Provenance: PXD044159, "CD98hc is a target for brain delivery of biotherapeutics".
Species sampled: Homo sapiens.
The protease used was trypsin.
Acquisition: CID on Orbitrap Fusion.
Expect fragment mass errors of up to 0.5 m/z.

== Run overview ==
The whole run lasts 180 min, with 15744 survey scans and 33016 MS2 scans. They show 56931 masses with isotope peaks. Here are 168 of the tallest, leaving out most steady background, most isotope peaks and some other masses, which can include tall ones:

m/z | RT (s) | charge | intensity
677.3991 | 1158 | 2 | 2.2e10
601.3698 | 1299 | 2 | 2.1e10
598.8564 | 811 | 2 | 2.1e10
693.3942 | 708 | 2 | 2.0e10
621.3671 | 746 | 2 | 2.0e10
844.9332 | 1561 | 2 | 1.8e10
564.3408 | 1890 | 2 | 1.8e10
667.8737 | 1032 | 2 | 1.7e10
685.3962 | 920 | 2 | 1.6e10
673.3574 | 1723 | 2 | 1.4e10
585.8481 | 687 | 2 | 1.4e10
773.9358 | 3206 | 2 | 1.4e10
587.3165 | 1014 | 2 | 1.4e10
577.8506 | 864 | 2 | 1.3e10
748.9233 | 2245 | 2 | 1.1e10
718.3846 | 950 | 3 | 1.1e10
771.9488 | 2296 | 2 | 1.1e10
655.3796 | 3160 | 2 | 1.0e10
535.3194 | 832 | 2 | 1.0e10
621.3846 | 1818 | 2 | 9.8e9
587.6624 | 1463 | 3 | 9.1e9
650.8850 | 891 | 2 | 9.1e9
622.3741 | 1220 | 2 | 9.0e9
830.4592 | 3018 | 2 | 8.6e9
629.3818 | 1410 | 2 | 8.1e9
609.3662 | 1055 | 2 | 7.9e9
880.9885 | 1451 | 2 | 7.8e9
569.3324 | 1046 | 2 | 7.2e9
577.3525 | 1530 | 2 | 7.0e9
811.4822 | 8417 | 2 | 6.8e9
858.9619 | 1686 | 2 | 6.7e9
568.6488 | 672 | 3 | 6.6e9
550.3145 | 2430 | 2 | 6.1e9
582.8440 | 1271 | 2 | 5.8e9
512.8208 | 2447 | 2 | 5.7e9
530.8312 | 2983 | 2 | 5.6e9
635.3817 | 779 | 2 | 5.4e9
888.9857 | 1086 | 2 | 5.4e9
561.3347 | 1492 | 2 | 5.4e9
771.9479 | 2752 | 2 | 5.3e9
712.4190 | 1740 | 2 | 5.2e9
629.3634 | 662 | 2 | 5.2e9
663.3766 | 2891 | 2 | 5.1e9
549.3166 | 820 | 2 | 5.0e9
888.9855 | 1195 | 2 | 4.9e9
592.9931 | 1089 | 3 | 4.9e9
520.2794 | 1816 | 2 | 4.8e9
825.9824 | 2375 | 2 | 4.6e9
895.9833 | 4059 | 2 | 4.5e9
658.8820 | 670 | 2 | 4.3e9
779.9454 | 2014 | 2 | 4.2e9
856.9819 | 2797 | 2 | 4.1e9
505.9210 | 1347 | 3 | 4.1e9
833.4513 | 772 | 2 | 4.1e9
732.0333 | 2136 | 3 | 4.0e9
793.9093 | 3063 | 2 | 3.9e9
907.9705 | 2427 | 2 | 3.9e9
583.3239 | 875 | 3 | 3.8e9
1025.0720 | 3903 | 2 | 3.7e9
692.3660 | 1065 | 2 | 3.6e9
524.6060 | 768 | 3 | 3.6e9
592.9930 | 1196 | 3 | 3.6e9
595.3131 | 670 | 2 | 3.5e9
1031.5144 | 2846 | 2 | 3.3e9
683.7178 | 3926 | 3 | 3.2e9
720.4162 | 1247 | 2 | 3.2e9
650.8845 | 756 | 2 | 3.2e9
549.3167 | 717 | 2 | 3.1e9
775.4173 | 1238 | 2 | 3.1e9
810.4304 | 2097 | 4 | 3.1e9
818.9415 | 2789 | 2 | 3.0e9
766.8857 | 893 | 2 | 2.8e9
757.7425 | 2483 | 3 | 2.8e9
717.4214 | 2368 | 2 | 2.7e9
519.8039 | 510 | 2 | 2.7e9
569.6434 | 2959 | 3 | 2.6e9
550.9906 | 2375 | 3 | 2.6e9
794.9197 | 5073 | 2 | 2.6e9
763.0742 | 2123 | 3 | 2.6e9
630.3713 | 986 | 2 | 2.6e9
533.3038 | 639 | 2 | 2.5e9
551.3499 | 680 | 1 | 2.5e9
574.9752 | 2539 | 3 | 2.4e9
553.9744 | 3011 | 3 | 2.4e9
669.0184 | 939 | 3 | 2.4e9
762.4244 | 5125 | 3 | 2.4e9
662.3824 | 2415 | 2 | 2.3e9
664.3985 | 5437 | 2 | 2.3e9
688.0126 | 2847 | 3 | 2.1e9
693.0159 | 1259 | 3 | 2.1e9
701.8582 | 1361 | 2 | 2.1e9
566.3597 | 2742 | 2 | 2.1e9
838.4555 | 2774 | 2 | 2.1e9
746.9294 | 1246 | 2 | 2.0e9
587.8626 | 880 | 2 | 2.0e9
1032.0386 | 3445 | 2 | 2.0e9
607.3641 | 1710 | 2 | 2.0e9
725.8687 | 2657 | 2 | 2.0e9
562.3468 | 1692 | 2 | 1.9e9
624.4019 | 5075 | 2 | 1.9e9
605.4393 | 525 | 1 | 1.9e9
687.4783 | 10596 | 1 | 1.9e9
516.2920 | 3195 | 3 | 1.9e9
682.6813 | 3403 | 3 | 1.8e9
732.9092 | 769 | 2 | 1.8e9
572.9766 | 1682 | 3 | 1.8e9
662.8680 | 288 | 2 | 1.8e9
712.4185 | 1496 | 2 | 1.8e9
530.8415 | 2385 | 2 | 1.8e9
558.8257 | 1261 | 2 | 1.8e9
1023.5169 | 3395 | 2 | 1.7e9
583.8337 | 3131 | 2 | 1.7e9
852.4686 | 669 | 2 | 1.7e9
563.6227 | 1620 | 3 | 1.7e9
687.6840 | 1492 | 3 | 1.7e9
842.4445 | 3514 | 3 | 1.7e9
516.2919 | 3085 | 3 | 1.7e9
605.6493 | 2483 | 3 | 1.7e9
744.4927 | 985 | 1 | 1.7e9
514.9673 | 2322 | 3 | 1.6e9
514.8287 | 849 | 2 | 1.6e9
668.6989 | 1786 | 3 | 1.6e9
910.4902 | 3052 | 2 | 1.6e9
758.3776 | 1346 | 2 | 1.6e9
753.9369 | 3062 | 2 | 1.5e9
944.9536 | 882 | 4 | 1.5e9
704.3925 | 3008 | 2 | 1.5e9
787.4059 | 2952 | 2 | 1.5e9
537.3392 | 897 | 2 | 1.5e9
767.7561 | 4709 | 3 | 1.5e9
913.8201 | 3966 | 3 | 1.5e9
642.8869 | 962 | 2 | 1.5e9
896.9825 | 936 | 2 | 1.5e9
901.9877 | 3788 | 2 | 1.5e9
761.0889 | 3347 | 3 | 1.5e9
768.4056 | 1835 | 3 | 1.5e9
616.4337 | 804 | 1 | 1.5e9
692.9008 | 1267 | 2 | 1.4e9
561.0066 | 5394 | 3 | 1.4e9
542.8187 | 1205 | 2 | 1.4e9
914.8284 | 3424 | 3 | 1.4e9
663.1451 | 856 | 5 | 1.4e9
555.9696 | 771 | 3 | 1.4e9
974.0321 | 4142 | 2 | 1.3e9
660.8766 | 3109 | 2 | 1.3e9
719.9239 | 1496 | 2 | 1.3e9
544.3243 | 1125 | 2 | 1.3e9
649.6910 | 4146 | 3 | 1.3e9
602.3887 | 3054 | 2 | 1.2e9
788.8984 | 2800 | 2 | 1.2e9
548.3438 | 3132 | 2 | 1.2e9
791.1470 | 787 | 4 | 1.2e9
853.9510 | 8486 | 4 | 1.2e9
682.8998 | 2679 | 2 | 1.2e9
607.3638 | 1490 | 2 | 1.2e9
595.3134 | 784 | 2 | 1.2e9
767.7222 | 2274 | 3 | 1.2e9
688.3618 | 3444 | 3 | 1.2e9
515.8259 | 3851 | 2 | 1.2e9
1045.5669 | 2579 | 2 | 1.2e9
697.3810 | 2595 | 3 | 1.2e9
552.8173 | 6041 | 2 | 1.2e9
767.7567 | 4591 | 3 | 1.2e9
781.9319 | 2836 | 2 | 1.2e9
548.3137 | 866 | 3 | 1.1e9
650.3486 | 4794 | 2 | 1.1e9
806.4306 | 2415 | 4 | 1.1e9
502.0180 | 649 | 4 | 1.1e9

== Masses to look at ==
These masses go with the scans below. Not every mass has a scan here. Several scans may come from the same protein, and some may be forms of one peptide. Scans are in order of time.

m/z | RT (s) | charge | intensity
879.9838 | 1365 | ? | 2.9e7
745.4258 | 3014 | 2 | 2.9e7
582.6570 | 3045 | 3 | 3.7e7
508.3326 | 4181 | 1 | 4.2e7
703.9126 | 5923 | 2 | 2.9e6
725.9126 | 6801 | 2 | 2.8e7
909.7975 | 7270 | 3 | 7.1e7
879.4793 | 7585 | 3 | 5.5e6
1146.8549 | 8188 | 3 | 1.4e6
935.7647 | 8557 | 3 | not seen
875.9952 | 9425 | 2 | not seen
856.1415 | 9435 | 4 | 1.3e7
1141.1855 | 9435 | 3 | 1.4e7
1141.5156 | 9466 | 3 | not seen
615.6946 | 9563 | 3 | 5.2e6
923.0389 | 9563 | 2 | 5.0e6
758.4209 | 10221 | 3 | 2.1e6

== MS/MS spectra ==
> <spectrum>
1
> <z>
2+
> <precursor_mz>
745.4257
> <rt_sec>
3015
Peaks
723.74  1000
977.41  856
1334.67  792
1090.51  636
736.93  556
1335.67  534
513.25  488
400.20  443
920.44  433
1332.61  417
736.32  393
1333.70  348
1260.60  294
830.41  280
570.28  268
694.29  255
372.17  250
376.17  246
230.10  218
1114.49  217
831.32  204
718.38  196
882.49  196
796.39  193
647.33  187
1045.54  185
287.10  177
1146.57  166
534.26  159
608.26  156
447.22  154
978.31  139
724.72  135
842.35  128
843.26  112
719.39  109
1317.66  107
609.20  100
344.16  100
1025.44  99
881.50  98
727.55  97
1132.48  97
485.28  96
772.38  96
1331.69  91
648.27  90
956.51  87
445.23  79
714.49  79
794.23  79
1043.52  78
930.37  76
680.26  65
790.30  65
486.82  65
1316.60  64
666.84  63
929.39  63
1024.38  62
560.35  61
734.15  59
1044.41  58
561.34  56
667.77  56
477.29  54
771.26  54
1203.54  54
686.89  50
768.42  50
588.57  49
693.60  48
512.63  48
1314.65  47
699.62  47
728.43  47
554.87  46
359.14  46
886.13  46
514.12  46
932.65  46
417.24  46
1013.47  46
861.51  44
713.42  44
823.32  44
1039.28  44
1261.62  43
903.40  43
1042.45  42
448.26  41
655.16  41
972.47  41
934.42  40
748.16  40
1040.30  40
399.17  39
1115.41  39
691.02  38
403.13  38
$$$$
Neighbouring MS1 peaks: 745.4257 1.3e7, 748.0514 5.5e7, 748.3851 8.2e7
Proposed sequence: (+229.16)-GILGPEC(+57.02)GTK(+229.16)
Certainty: 0.99
Source protein: Protein-glutamine gamma-glutamyltransferase 2 (TGM2, P21980)
Peak annotations:
376.17: y1
477.29: y2
534.26: y3
694.29: y4
823.32: y5
920.44: y6
977.41: y7
1090.51: y8
1203.54: y9
287.10: b1
400.20: b2
513.25: b3
570.28: b4
796.39: b6
956.51: b7
1013.47: b8
1114.49: b9
359.14: y1-17
903.40: y6-17
372.17: a2
485.28: a3
768.42: a6
736.32: prec-18^2
514.12: b3 isotope
978.31: y7 isotope
1115.41: b9 isotope

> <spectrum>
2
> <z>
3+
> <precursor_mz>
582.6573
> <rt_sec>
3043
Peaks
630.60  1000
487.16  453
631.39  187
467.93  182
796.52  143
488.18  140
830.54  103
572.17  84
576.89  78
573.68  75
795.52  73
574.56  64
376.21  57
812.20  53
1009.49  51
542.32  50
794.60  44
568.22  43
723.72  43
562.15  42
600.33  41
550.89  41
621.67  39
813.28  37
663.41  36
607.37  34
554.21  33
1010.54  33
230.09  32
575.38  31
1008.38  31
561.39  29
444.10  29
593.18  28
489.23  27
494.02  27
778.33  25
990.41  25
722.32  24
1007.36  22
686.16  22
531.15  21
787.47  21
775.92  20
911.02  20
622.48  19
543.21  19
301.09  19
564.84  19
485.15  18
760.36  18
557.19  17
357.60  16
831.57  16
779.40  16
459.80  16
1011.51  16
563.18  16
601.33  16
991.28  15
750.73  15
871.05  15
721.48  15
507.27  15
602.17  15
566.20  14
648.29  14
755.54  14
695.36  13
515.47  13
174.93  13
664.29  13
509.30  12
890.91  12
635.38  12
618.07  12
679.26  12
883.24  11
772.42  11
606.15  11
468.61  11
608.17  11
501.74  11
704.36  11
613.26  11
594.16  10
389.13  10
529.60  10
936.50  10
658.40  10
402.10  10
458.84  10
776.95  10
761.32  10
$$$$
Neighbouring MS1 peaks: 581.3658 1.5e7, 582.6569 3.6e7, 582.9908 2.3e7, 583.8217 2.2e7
Proposed sequence: (+229.16)-AADLPDRDTWK(+229.16)
Certainty: 0.99
Source protein: Sodium- and chloride-dependent GABA transporter 1 (SLC6A1, P30531)
Peak annotations:
376.21: y1
562.15: y2
663.41: y3
778.33: y4
467.93: y5^2
573.68: y7^2
630.60: y8^2
487.16: b3
600.33: b4
542.32: b8^2
572.17: a4
488.18: b3 isotope
563.18: y2 isotope
601.33: b4 isotope
664.29: y3 isotope
779.40: y4 isotope

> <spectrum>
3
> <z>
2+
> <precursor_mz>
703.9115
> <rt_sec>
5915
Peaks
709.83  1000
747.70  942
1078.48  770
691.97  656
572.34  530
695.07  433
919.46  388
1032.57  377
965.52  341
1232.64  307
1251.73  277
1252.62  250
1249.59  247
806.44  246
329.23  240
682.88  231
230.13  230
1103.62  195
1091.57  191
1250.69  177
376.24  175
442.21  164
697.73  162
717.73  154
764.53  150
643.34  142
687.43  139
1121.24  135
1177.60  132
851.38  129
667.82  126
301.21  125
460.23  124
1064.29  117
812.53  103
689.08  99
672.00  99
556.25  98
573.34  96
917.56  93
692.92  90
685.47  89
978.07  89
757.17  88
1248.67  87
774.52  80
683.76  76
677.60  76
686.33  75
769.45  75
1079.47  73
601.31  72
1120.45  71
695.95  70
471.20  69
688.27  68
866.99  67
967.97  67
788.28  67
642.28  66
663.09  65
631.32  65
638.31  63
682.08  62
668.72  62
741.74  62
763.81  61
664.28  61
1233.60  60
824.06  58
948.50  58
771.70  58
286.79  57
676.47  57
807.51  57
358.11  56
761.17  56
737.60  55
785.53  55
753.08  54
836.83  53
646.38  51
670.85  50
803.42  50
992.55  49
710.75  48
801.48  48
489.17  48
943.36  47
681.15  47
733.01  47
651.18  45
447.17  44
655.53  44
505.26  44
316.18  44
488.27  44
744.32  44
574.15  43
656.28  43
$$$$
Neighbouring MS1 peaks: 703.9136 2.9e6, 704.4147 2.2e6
Proposed sequence: (+229.16)-VINSYLLAER
Certainty: 0.99
Source protein: Protein-glutamine gamma-glutamyltransferase 2 (TGM2, P21980)
Peak annotations:
488.27: y4
601.31: y5
764.53: y6
851.38: y7
965.52: y8
1078.48: y9
329.23: b1
442.21: b2
556.25: b3
643.34: b4
806.44: b5
919.46: b6
1032.57: b7
1103.62: b8
1232.64: b9
358.11: y3-17
471.20: y4-17
948.50: y8-17
301.21: a1
695.07: prec-18^2
807.51: b5 isotope
1079.47: y9 isotope
1233.60: b9 isotope

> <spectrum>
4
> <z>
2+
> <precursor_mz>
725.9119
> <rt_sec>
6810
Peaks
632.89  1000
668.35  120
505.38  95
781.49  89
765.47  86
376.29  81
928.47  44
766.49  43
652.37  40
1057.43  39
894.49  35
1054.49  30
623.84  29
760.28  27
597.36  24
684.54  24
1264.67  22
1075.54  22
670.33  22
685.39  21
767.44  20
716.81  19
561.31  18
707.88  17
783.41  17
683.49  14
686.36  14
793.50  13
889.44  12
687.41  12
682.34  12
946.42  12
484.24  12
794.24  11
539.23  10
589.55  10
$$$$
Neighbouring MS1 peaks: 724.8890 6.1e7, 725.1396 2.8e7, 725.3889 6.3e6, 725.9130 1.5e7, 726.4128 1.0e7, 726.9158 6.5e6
Proposed sequence: SVPLC(+57.02)ILYEK(+229.16)
Certainty: 0.99
Source protein: Protein-glutamine gamma-glutamyltransferase 2 (TGM2, P21980)
Peak annotations:
376.29: y1
505.38: y2
668.35: y3
781.49: y4
894.49: y5
1054.49: y6
1264.67: y8
632.89: y8^2
670.33: b6
783.41: b7
1075.54: b9
623.84: y8-18^2
539.23: b5-18
652.37: b6-18
765.47: b7-18
928.47: b8-18
1057.43: b9-18
766.49: b7-18 isotope

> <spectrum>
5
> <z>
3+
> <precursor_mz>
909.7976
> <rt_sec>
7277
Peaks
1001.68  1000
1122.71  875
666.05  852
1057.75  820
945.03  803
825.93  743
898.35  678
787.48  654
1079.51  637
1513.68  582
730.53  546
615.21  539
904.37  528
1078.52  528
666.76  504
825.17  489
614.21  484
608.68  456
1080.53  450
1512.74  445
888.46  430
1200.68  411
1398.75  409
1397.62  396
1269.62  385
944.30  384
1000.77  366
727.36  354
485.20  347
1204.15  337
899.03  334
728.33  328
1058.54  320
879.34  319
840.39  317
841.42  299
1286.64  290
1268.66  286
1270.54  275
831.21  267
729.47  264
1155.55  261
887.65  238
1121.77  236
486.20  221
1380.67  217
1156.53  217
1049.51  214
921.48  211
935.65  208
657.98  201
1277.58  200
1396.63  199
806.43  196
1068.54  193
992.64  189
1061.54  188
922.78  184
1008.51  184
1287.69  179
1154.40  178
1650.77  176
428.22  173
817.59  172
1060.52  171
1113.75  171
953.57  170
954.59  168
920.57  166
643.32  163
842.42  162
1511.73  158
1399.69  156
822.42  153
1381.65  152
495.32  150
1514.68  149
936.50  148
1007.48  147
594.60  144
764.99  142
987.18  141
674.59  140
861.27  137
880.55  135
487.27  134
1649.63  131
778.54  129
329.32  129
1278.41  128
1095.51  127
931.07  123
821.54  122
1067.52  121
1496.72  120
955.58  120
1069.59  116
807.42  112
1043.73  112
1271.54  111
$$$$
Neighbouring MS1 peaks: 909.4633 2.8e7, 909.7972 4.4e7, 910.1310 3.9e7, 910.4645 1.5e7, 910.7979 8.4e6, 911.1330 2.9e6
Proposed sequence: (+229.16)-VVTNYNSAHDQ(+0.98)NSNLLIEYFR
Certainty: 0.45
Not ruled out: (+229.16)-VVTNYNSAHDQN(+0.98)SNLLIEYFR (prob. 0.35)
Localization is not certain.
Source protein: Protein-glutamine gamma-glutamyltransferase 2 (TGM2, P21980), if the peptide is right
Peak annotations for the first candidate:
485.20: y3
614.21: y4
727.36: y5
840.39: y6
953.57: y7
1067.52: y8
1154.40: y9
1268.66: y10
1397.62: y11
1512.74: y12
1649.63: y13
825.17: y13^2
861.27: y14^2
904.37: y15^2
329.32: b1
428.22: b2
643.32: b4
806.43: b5
920.57: b6
1007.48: b7
1078.52: b8
666.05: b10^2
730.53: b11^2
787.48: b12^2
831.21: b13^2
944.30: b15^2
1000.77: b16^2
1057.75: b17^2
1277.58: b20^2
1060.52: b8-18
1061.54: b8-17
778.54: b12-18^2 or a5
807.42: b5 isotope
1398.75: y11 isotope

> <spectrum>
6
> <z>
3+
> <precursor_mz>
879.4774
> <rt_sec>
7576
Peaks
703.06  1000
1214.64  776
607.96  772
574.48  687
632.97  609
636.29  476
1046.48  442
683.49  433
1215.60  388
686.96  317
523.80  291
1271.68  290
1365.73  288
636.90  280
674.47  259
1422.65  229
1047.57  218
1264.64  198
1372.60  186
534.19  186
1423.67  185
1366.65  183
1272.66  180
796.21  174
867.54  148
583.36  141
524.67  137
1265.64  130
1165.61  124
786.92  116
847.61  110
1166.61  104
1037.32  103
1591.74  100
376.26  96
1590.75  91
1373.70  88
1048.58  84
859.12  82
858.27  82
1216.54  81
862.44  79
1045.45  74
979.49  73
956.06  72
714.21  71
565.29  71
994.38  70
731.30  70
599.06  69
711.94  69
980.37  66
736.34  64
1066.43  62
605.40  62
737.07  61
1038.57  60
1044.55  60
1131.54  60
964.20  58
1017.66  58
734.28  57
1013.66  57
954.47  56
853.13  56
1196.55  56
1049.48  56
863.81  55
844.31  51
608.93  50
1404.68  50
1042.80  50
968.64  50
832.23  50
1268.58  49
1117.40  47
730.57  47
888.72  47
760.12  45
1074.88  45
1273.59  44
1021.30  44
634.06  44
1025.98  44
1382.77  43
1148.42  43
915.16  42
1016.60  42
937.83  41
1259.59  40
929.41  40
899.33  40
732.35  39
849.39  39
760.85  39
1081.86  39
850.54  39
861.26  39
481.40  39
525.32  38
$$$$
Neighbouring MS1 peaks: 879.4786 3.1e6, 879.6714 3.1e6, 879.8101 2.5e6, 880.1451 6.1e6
Proposed sequence: (+229.16)-SVDSLTFSVVTGPAPSQEAGTK(+229.16)
Certainty: 0.99
Source protein: Protein-glutamine gamma-glutamyltransferase 2 (TGM2, P21980)
Peak annotations:
376.26: y1
534.19: y3
605.40: y4
734.28: y5
862.44: y6
1046.48: y8
523.80: y8^2
1117.40: y9
1214.64: y10
607.96: y10^2
1271.68: y11
636.29: y11^2
1372.60: y12
686.96: y12^2
736.34: y13^2
731.30: b5
979.49: b7
1066.43: b8
1165.61: b9
583.36: b9^2
1264.64: b10
632.97: b10^2
1365.73: b11
683.49: b11^2
1422.65: b12
711.94: b12^2
1590.75: b14
796.21: b14^2
1016.60: b18^2
1196.55: y10-18
674.47: b11-18^2
1404.68: b12-18
703.06: b12-18^2
786.92: b14-18^2
732.35: b5 isotope
1047.57: y8 isotope
1166.61: b9 isotope
1215.60: y10 isotope
1265.64: b10 isotope
1272.66: y11 isotope
1366.65: b11 isotope
1373.70: y12 isotope
1423.67: b12 isotope
1591.74: b14 isotope

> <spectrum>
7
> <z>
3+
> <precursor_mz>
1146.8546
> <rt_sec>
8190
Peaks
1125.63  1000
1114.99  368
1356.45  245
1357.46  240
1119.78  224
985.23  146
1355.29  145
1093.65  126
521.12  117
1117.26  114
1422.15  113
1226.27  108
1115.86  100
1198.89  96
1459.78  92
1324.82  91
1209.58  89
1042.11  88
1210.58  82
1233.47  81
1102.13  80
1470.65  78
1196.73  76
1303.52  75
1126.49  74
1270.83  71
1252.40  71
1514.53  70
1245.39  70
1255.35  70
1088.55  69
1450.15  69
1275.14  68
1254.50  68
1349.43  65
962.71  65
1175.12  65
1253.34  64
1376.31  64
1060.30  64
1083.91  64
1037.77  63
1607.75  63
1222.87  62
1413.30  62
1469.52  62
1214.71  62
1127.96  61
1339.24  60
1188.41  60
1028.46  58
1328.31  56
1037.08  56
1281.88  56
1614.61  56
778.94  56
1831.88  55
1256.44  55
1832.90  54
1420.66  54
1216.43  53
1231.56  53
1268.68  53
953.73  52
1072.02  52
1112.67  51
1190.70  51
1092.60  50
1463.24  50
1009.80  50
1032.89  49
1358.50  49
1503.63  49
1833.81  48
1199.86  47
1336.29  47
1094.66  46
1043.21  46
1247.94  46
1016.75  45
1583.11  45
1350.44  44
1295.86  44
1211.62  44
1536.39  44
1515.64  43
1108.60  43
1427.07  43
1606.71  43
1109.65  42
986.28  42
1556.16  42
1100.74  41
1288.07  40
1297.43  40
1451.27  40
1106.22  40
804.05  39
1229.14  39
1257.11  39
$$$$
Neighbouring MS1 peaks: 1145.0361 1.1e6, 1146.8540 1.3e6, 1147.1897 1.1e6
Proposed sequence: (+229.16)-VGQSM(+15.99)NMGSDFDVFAHITNNTAEEYVC(+57.02)R selected as M+1
Certainty: 0.35
Not ruled out: (+229.16)-VGQSMNM(+15.99)GSDFDVFAHITNNTAEEYVC(+57.02)R selected as M+1 (prob. 0.25); (+229.16)-VGQSMN(+0.98)M(+15.99)GSDFDVFAHITNNTAEEYVC(+57.02)R (prob. 0.15)
Source protein: Protein-glutamine gamma-glutamyltransferase 2 (TGM2, P21980), if the peptide is right
Peak annotations for the first candidate:
1356.45: y11
1469.52: y12
1606.71: y13
1093.65: y18^2
1252.40: b10
1514.53: b12
1831.88: b15
985.23: b16^2
1253.34: b10 isotope
1357.46: y11 isotope
1515.64: b12 isotope
1832.90: b15 isotope

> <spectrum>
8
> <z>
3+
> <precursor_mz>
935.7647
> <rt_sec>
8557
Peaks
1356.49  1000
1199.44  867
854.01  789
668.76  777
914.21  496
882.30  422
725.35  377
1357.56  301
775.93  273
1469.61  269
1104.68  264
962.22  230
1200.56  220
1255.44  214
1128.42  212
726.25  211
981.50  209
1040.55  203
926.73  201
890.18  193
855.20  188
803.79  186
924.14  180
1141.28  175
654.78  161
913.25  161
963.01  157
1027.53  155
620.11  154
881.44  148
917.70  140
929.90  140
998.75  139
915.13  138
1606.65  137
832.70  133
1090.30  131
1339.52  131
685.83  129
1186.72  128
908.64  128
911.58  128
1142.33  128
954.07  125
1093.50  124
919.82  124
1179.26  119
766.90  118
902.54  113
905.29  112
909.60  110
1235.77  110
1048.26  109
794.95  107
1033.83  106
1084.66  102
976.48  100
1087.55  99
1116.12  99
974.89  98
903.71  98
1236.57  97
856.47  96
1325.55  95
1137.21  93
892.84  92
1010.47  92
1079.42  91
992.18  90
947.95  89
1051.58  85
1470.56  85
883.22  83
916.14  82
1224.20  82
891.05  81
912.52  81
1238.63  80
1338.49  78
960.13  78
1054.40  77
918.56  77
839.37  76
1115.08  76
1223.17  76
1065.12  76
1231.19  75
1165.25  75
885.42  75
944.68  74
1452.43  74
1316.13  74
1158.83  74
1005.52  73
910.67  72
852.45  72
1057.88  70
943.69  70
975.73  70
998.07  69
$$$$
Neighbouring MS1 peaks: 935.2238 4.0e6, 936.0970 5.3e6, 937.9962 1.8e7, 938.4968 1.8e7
Proposed sequence: (+229.16)-MGSDFDVFAHITNNTAEEYVC(+57.02)R
Certainty: 0.99
Source protein: Protein-glutamine gamma-glutamyltransferase 2 (TGM2, P21980)
Peak annotations:
726.25: y5
1141.28: y9
1255.44: y10
1356.49: y11
1469.61: y12
1606.65: y13
803.79: y13^2
839.37: y14^2
1093.50: y18^2
1223.17: y21^2
620.11: b4
882.30: b6
1128.42: b8
1199.44: b9
668.76: b10^2
725.35: b11^2
775.93: b12^2
1040.55: b17^2
1186.72: b19^2
1316.13: b21^2
1338.49: y11-18
929.90: prec-18^3
883.22: b6 isotope
1142.33: y9 isotope
1200.56: b9 isotope
1357.56: y11 isotope
1470.56: y12 isotope

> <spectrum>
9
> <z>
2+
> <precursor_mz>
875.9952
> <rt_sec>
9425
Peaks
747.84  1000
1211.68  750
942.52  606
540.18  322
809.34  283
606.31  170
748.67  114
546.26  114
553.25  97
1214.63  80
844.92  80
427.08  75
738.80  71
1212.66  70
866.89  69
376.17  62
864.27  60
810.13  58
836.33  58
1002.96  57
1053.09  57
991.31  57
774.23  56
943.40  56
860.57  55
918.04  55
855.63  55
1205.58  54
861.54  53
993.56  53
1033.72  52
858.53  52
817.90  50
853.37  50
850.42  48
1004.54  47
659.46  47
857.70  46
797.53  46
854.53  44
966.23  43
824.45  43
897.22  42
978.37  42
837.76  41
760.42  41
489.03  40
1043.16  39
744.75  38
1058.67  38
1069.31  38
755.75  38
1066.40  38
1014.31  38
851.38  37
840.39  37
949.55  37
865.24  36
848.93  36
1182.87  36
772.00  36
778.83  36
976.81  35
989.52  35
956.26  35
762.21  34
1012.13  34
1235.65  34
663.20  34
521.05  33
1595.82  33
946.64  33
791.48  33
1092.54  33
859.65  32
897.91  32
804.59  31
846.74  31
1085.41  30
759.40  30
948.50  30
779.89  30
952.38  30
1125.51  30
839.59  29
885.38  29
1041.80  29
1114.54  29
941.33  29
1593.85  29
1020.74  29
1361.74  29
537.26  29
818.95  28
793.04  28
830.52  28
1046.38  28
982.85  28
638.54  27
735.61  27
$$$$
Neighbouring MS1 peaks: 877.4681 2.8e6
Proposed sequence: (+229.16)-C(+57.02)FPLEDTLLGK(+229.16)
Certainty: 0.98
Source protein: Wings apart-like protein homolog (WAPL, Q7Z5K2)
Peak annotations:
376.17: y1
546.26: y3
659.46: y4
760.42: y5
1004.54: y7
1214.63: y9
1361.74: y10
537.26: b2
991.31: b6
1092.54: b7
1205.58: b8
606.31: a3

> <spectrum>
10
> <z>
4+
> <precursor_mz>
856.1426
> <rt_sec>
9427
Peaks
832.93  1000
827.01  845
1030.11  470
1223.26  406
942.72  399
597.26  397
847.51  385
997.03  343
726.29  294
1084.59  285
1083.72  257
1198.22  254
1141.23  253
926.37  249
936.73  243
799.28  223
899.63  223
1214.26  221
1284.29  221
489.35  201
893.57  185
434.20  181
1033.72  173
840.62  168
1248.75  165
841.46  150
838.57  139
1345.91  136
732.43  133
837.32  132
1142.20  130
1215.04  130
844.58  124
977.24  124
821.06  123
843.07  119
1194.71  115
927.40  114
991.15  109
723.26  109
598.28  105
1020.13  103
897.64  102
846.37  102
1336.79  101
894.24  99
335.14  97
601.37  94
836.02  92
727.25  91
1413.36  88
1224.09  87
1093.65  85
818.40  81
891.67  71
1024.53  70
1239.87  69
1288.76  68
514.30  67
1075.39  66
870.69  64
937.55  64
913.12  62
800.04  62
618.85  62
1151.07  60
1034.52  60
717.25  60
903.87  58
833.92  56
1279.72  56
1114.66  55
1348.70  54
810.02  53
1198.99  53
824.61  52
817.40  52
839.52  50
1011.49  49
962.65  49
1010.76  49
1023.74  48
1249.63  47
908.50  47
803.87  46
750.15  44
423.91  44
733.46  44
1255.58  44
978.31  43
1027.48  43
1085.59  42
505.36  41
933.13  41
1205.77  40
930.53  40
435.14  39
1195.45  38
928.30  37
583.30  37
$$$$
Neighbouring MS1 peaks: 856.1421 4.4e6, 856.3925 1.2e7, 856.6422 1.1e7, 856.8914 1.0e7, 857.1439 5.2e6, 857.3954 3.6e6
Compared with scan 8, the neutral mass is about 616.27 Da heavier. Shared peaks include that scan's y5, y10, y13^2, y18^2 and y21^2. Shifted by that mass, divided by the ion's charge: scan 8's b10^2 to 977.24 (b16^2 here), b11^2 to 1033.72 (b17^2 here), b17^2 to 1348.70 (b23^2 here).
Proposed sequence: (+229.16)-VGQSMNMGSDFDVFAHITNNTAEEYVC(+57.02)R
Certainty: 0.99
Source protein: Protein-glutamine gamma-glutamyltransferase 2 (TGM2, P21980)
Peak annotations:
335.14: y2
434.20: y3
597.26: y4
726.29: y5
926.37: y7
1027.48: y8
1255.58: y10
803.87: y13^2
913.12: y15^2
962.65: y16^2
1020.13: y17^2
1093.65: y18^2
1151.07: y19^2
1194.71: y20^2
1223.26: y21^2
1288.76: y22^2
1345.91: y23^2
897.64: y23^3
514.30: b3
601.37: b4
732.43: b5
846.37: b6
977.24: b16^2
1033.72: b17^2
1141.23: b19^2
1198.22: b20^2
1248.75: b21^2
1284.29: b22^2
1348.70: b23^2
1413.36: b24^2
837.32: y6-18
583.30: b4-18
899.63: b15-18^2
818.40: a6
435.14: y3 isotope
598.28: y4 isotope
727.25: y5 isotope
733.46: b5 isotope
927.40: y7 isotope

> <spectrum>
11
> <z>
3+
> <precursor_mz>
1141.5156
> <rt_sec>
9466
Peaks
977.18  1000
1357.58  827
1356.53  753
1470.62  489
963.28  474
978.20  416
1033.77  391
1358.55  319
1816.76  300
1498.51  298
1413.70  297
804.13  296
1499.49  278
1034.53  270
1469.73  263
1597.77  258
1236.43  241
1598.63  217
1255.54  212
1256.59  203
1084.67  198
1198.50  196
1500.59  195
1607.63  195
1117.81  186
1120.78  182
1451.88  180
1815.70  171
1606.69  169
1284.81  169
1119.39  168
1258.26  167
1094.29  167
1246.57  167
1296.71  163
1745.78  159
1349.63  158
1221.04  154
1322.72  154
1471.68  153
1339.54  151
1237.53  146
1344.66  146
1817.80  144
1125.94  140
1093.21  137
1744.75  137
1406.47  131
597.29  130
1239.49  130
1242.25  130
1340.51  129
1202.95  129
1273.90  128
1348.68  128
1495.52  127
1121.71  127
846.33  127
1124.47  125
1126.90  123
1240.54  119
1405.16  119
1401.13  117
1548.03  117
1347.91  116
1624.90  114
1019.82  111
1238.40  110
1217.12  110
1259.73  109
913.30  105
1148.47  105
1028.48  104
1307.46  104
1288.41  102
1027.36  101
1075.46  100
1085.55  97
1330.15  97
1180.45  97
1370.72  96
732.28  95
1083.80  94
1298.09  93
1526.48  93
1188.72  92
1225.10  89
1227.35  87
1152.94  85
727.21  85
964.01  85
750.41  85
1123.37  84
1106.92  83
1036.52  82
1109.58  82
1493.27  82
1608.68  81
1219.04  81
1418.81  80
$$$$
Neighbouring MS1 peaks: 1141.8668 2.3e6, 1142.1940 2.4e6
Proposed sequence: (+229.16)-VGQSMNMGSDFDVFAHITNN(+0.98)TAEEYVC(+57.02)R
Certainty: 0.30
Not ruled out: (+229.16)-VGQSMNMGSDFDVFAHITN(+0.98)NTAEEYVC(+57.02)R (prob. 0.20); (+229.16)-VGQSMN(+0.98)MGSDFDVFAHITNNTAEEYVC(+57.02)R (prob. 0.20)
Localization is not certain.
Source protein: Protein-glutamine gamma-glutamyltransferase 2 (TGM2, P21980), if the peptide is right
Peak annotations for the first candidate:
597.29: y4
1027.36: y8
1357.58: y11
1470.62: y12
1607.63: y13
913.30: y15^2
963.28: y16^2
1094.29: y18^2
732.28: b5
846.33: b6
1236.43: b10
1498.51: b12
1597.77: b13
1744.75: b14
1815.70: b15
977.18: b16^2
1033.77: b17^2
1198.50: b20^2
1284.81: b22^2
1413.70: b24^2
1624.90: b27^2
1124.47: y9-18
1339.54: y11-18
1237.53: b10 isotope
1340.51: y11-18 isotope
1358.55: y11 isotope
1471.68: y12 isotope
1499.49: b12 isotope
1598.63: b13 isotope
1608.68: y13 isotope
1745.78: b14 isotope

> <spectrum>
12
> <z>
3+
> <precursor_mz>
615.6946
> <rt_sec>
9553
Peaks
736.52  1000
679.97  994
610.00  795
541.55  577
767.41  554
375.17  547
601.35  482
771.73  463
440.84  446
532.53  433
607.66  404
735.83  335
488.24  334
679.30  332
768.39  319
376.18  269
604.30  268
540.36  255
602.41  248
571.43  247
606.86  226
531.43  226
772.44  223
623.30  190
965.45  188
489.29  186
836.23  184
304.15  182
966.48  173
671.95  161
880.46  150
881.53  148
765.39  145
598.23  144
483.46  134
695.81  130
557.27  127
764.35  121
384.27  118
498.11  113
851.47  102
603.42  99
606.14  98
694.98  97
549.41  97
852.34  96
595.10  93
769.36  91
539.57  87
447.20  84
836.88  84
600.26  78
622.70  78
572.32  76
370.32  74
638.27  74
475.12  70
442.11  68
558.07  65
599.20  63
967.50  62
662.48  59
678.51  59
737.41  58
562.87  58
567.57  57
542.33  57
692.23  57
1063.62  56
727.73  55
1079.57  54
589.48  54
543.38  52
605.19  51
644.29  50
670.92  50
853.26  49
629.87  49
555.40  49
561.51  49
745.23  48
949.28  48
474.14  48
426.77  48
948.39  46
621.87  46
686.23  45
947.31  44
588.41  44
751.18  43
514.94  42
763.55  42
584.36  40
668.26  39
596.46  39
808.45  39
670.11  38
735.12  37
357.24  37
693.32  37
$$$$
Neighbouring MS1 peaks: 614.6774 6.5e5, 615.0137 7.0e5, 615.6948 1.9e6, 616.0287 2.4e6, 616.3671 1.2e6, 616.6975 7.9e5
Against scan 3, this peptide measures about 438.25 Da heavier. Recurring here: scan 3's y4, y5, y6, y7 and y8. Shifted by that mass: that scan's b1 to 767.41 (b5 here), b2 to 880.46 (b6 here).
Proposed sequence: (+229.16)-LVEPVINSYLLAER
Certainty: 0.99
Source protein: Protein-glutamine gamma-glutamyltransferase 2 (TGM2, P21980)
Peak annotations:
304.15: y2
375.17: y3
488.24: y4
601.35: y5
764.35: y6
851.47: y7
965.45: y8
483.46: y8^2
589.48: y10^2
571.43: b3
767.41: b5
880.46: b6
498.11: b7^2
541.55: b8^2
623.30: b9^2
679.30: b10^2
735.83: b11^2
771.73: b12^2
836.23: b13^2
1063.62: b8-18
532.53: b8-18^2
610.00: prec-18^3
572.32: b3 isotope
602.41: y5 isotope
768.39: b5 isotope

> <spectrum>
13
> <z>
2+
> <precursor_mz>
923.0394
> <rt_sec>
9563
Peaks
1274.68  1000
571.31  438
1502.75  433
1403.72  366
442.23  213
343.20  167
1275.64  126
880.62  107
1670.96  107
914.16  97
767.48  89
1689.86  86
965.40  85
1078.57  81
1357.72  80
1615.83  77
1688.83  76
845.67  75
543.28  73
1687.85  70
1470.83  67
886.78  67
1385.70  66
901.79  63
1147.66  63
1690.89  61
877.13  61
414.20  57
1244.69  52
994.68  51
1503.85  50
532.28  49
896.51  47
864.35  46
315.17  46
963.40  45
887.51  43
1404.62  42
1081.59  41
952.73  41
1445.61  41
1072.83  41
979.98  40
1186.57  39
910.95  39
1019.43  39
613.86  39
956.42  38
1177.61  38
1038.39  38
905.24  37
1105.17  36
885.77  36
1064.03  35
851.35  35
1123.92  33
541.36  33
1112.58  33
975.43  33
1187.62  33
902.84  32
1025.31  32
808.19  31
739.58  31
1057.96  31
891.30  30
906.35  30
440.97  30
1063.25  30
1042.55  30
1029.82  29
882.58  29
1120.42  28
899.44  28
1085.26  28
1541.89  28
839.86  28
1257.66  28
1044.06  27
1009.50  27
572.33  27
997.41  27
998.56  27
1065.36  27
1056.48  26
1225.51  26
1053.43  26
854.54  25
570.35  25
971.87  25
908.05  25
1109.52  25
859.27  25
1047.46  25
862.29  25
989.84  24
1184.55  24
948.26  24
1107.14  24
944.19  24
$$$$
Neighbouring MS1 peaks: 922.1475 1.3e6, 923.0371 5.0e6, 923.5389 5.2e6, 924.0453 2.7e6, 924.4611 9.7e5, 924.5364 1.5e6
Same neutral mass as scan 12, at another charge and at about the same time. Recurring here: that scan's b3, b5, b6, y7 and y8.
Proposed sequence: (+229.16)-LVEPVINSYLLAER
Certainty: 0.99
Source protein: Protein-glutamine gamma-glutamyltransferase 2 (TGM2, P21980)
Peak annotations:
851.35: y7
965.40: y8
1078.57: y9
1177.61: y10
1274.68: y11
1403.72: y12
1502.75: y13
343.20: b1
442.23: b2
571.31: b3
767.48: b5
880.62: b6
994.68: b7
1081.59: b8
1244.69: b9
1357.72: b10
1470.83: b11
1541.89: b12
1670.96: b13
1257.66: y11-17
1385.70: y12-18
315.17: a1
414.20: a2
543.28: a3
914.16: prec-18^2
572.33: b3 isotope
1275.64: y11 isotope
1404.62: y12 isotope
1503.85: y13 isotope

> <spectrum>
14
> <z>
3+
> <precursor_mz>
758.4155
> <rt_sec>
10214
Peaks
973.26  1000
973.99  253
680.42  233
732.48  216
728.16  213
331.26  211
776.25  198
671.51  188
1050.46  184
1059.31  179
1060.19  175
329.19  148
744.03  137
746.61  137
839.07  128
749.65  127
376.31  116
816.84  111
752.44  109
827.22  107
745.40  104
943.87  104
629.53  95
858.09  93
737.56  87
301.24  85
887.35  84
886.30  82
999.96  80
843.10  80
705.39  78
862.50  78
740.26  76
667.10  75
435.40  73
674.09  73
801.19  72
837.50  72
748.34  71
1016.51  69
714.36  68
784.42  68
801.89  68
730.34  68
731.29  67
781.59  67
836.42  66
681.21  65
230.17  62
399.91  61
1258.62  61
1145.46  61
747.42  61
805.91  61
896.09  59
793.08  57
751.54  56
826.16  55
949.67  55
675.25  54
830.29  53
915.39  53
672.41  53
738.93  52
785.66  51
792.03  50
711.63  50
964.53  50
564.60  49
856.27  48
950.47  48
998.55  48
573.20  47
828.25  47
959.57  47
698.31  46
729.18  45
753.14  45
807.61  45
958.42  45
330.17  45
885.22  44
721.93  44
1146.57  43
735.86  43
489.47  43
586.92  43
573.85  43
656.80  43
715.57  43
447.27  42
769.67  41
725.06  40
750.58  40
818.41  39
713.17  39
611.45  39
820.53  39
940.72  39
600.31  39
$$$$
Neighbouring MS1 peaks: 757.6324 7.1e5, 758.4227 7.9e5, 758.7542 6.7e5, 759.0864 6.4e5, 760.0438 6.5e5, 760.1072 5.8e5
Proposed sequence: (+229.16)-VPASMTAEELTLEILDRR
Certainty: 0.99
Source protein: Arf-GAP with Rho-GAP domain, ANK repeat and PH domain-containing protein 1 (ARAP1, Q96P48)
Peak annotations:
331.26: y2
629.53: y10^2
973.26: y17^2
329.19: b1
887.35: b7
1016.51: b8
1145.46: b9
1258.62: b10
680.42: b11^2
858.09: b14^2
1050.46: b17^2
671.51: b11-18^2
728.16: b12-18^2
301.24: a1
752.44: prec-18^3
1146.57: b9 isotope

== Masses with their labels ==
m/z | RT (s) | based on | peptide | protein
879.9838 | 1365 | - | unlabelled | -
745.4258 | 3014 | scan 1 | (+229.16)-GILGPEC(+57.02)GTK(+229.16) | TGM2
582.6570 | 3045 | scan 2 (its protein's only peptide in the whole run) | (+229.16)-AADLPDRDTWK(+229.16) | SLC6A1 (rests on one peptide)
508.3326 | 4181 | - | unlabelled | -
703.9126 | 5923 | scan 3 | (+229.16)-VINSYLLAER | TGM2
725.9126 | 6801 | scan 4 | SVPLC(+57.02)ILYEK(+229.16) | TGM2
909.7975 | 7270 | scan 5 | (+229.16)-VVTNYNSAHDQ(+0.98)NSNLLIEYFR (only a guess) | TGM2, if the peptide is right
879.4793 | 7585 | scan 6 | (+229.16)-SVDSLTFSVVTGPAPSQEAGTK(+229.16) | TGM2
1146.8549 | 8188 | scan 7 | (+229.16)-VGQSM(+15.99)NMGSDFDVFAHITNNTAEEYVC(+57.02)R selected as M+1 (only a guess) | TGM2, if the peptide is right
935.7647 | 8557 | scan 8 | (+229.16)-MGSDFDVFAHITNNTAEEYVC(+57.02)R | TGM2
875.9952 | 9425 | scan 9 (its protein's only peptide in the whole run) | (+229.16)-C(+57.02)FPLEDTLLGK(+229.16) | WAPL (rests on one peptide)
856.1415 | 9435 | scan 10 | (+229.16)-VGQSMNMGSDFDVFAHITNNTAEEYVC(+57.02)R | TGM2
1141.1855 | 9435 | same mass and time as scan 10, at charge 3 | (+229.16)-VGQSMNMGSDFDVFAHITNNTAEEYVC(+57.02)R | TGM2
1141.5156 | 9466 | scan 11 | (+229.16)-VGQSMNMGSDFDVFAHITNN(+0.98)TAEEYVC(+57.02)R (only a guess) | TGM2, if the peptide is right
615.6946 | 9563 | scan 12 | (+229.16)-LVEPVINSYLLAER | TGM2
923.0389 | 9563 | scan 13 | (+229.16)-LVEPVINSYLLAER | TGM2
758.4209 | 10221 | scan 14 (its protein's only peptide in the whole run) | (+229.16)-VPASMTAEELTLEILDRR | ARAP1 (rests on one peptide)

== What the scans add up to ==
- Scans 1, 3, 4, 6, 8, 10, 12 and 13: 7 peptides of Protein-glutamine gamma-glutamyltransferase 2 (TGM2, P21980). These scans cover residues 53-74, 479-506, 518-527, 541-550 and 567-580 of its 687 residues. Scans 5, 7 and 11 may belong here too.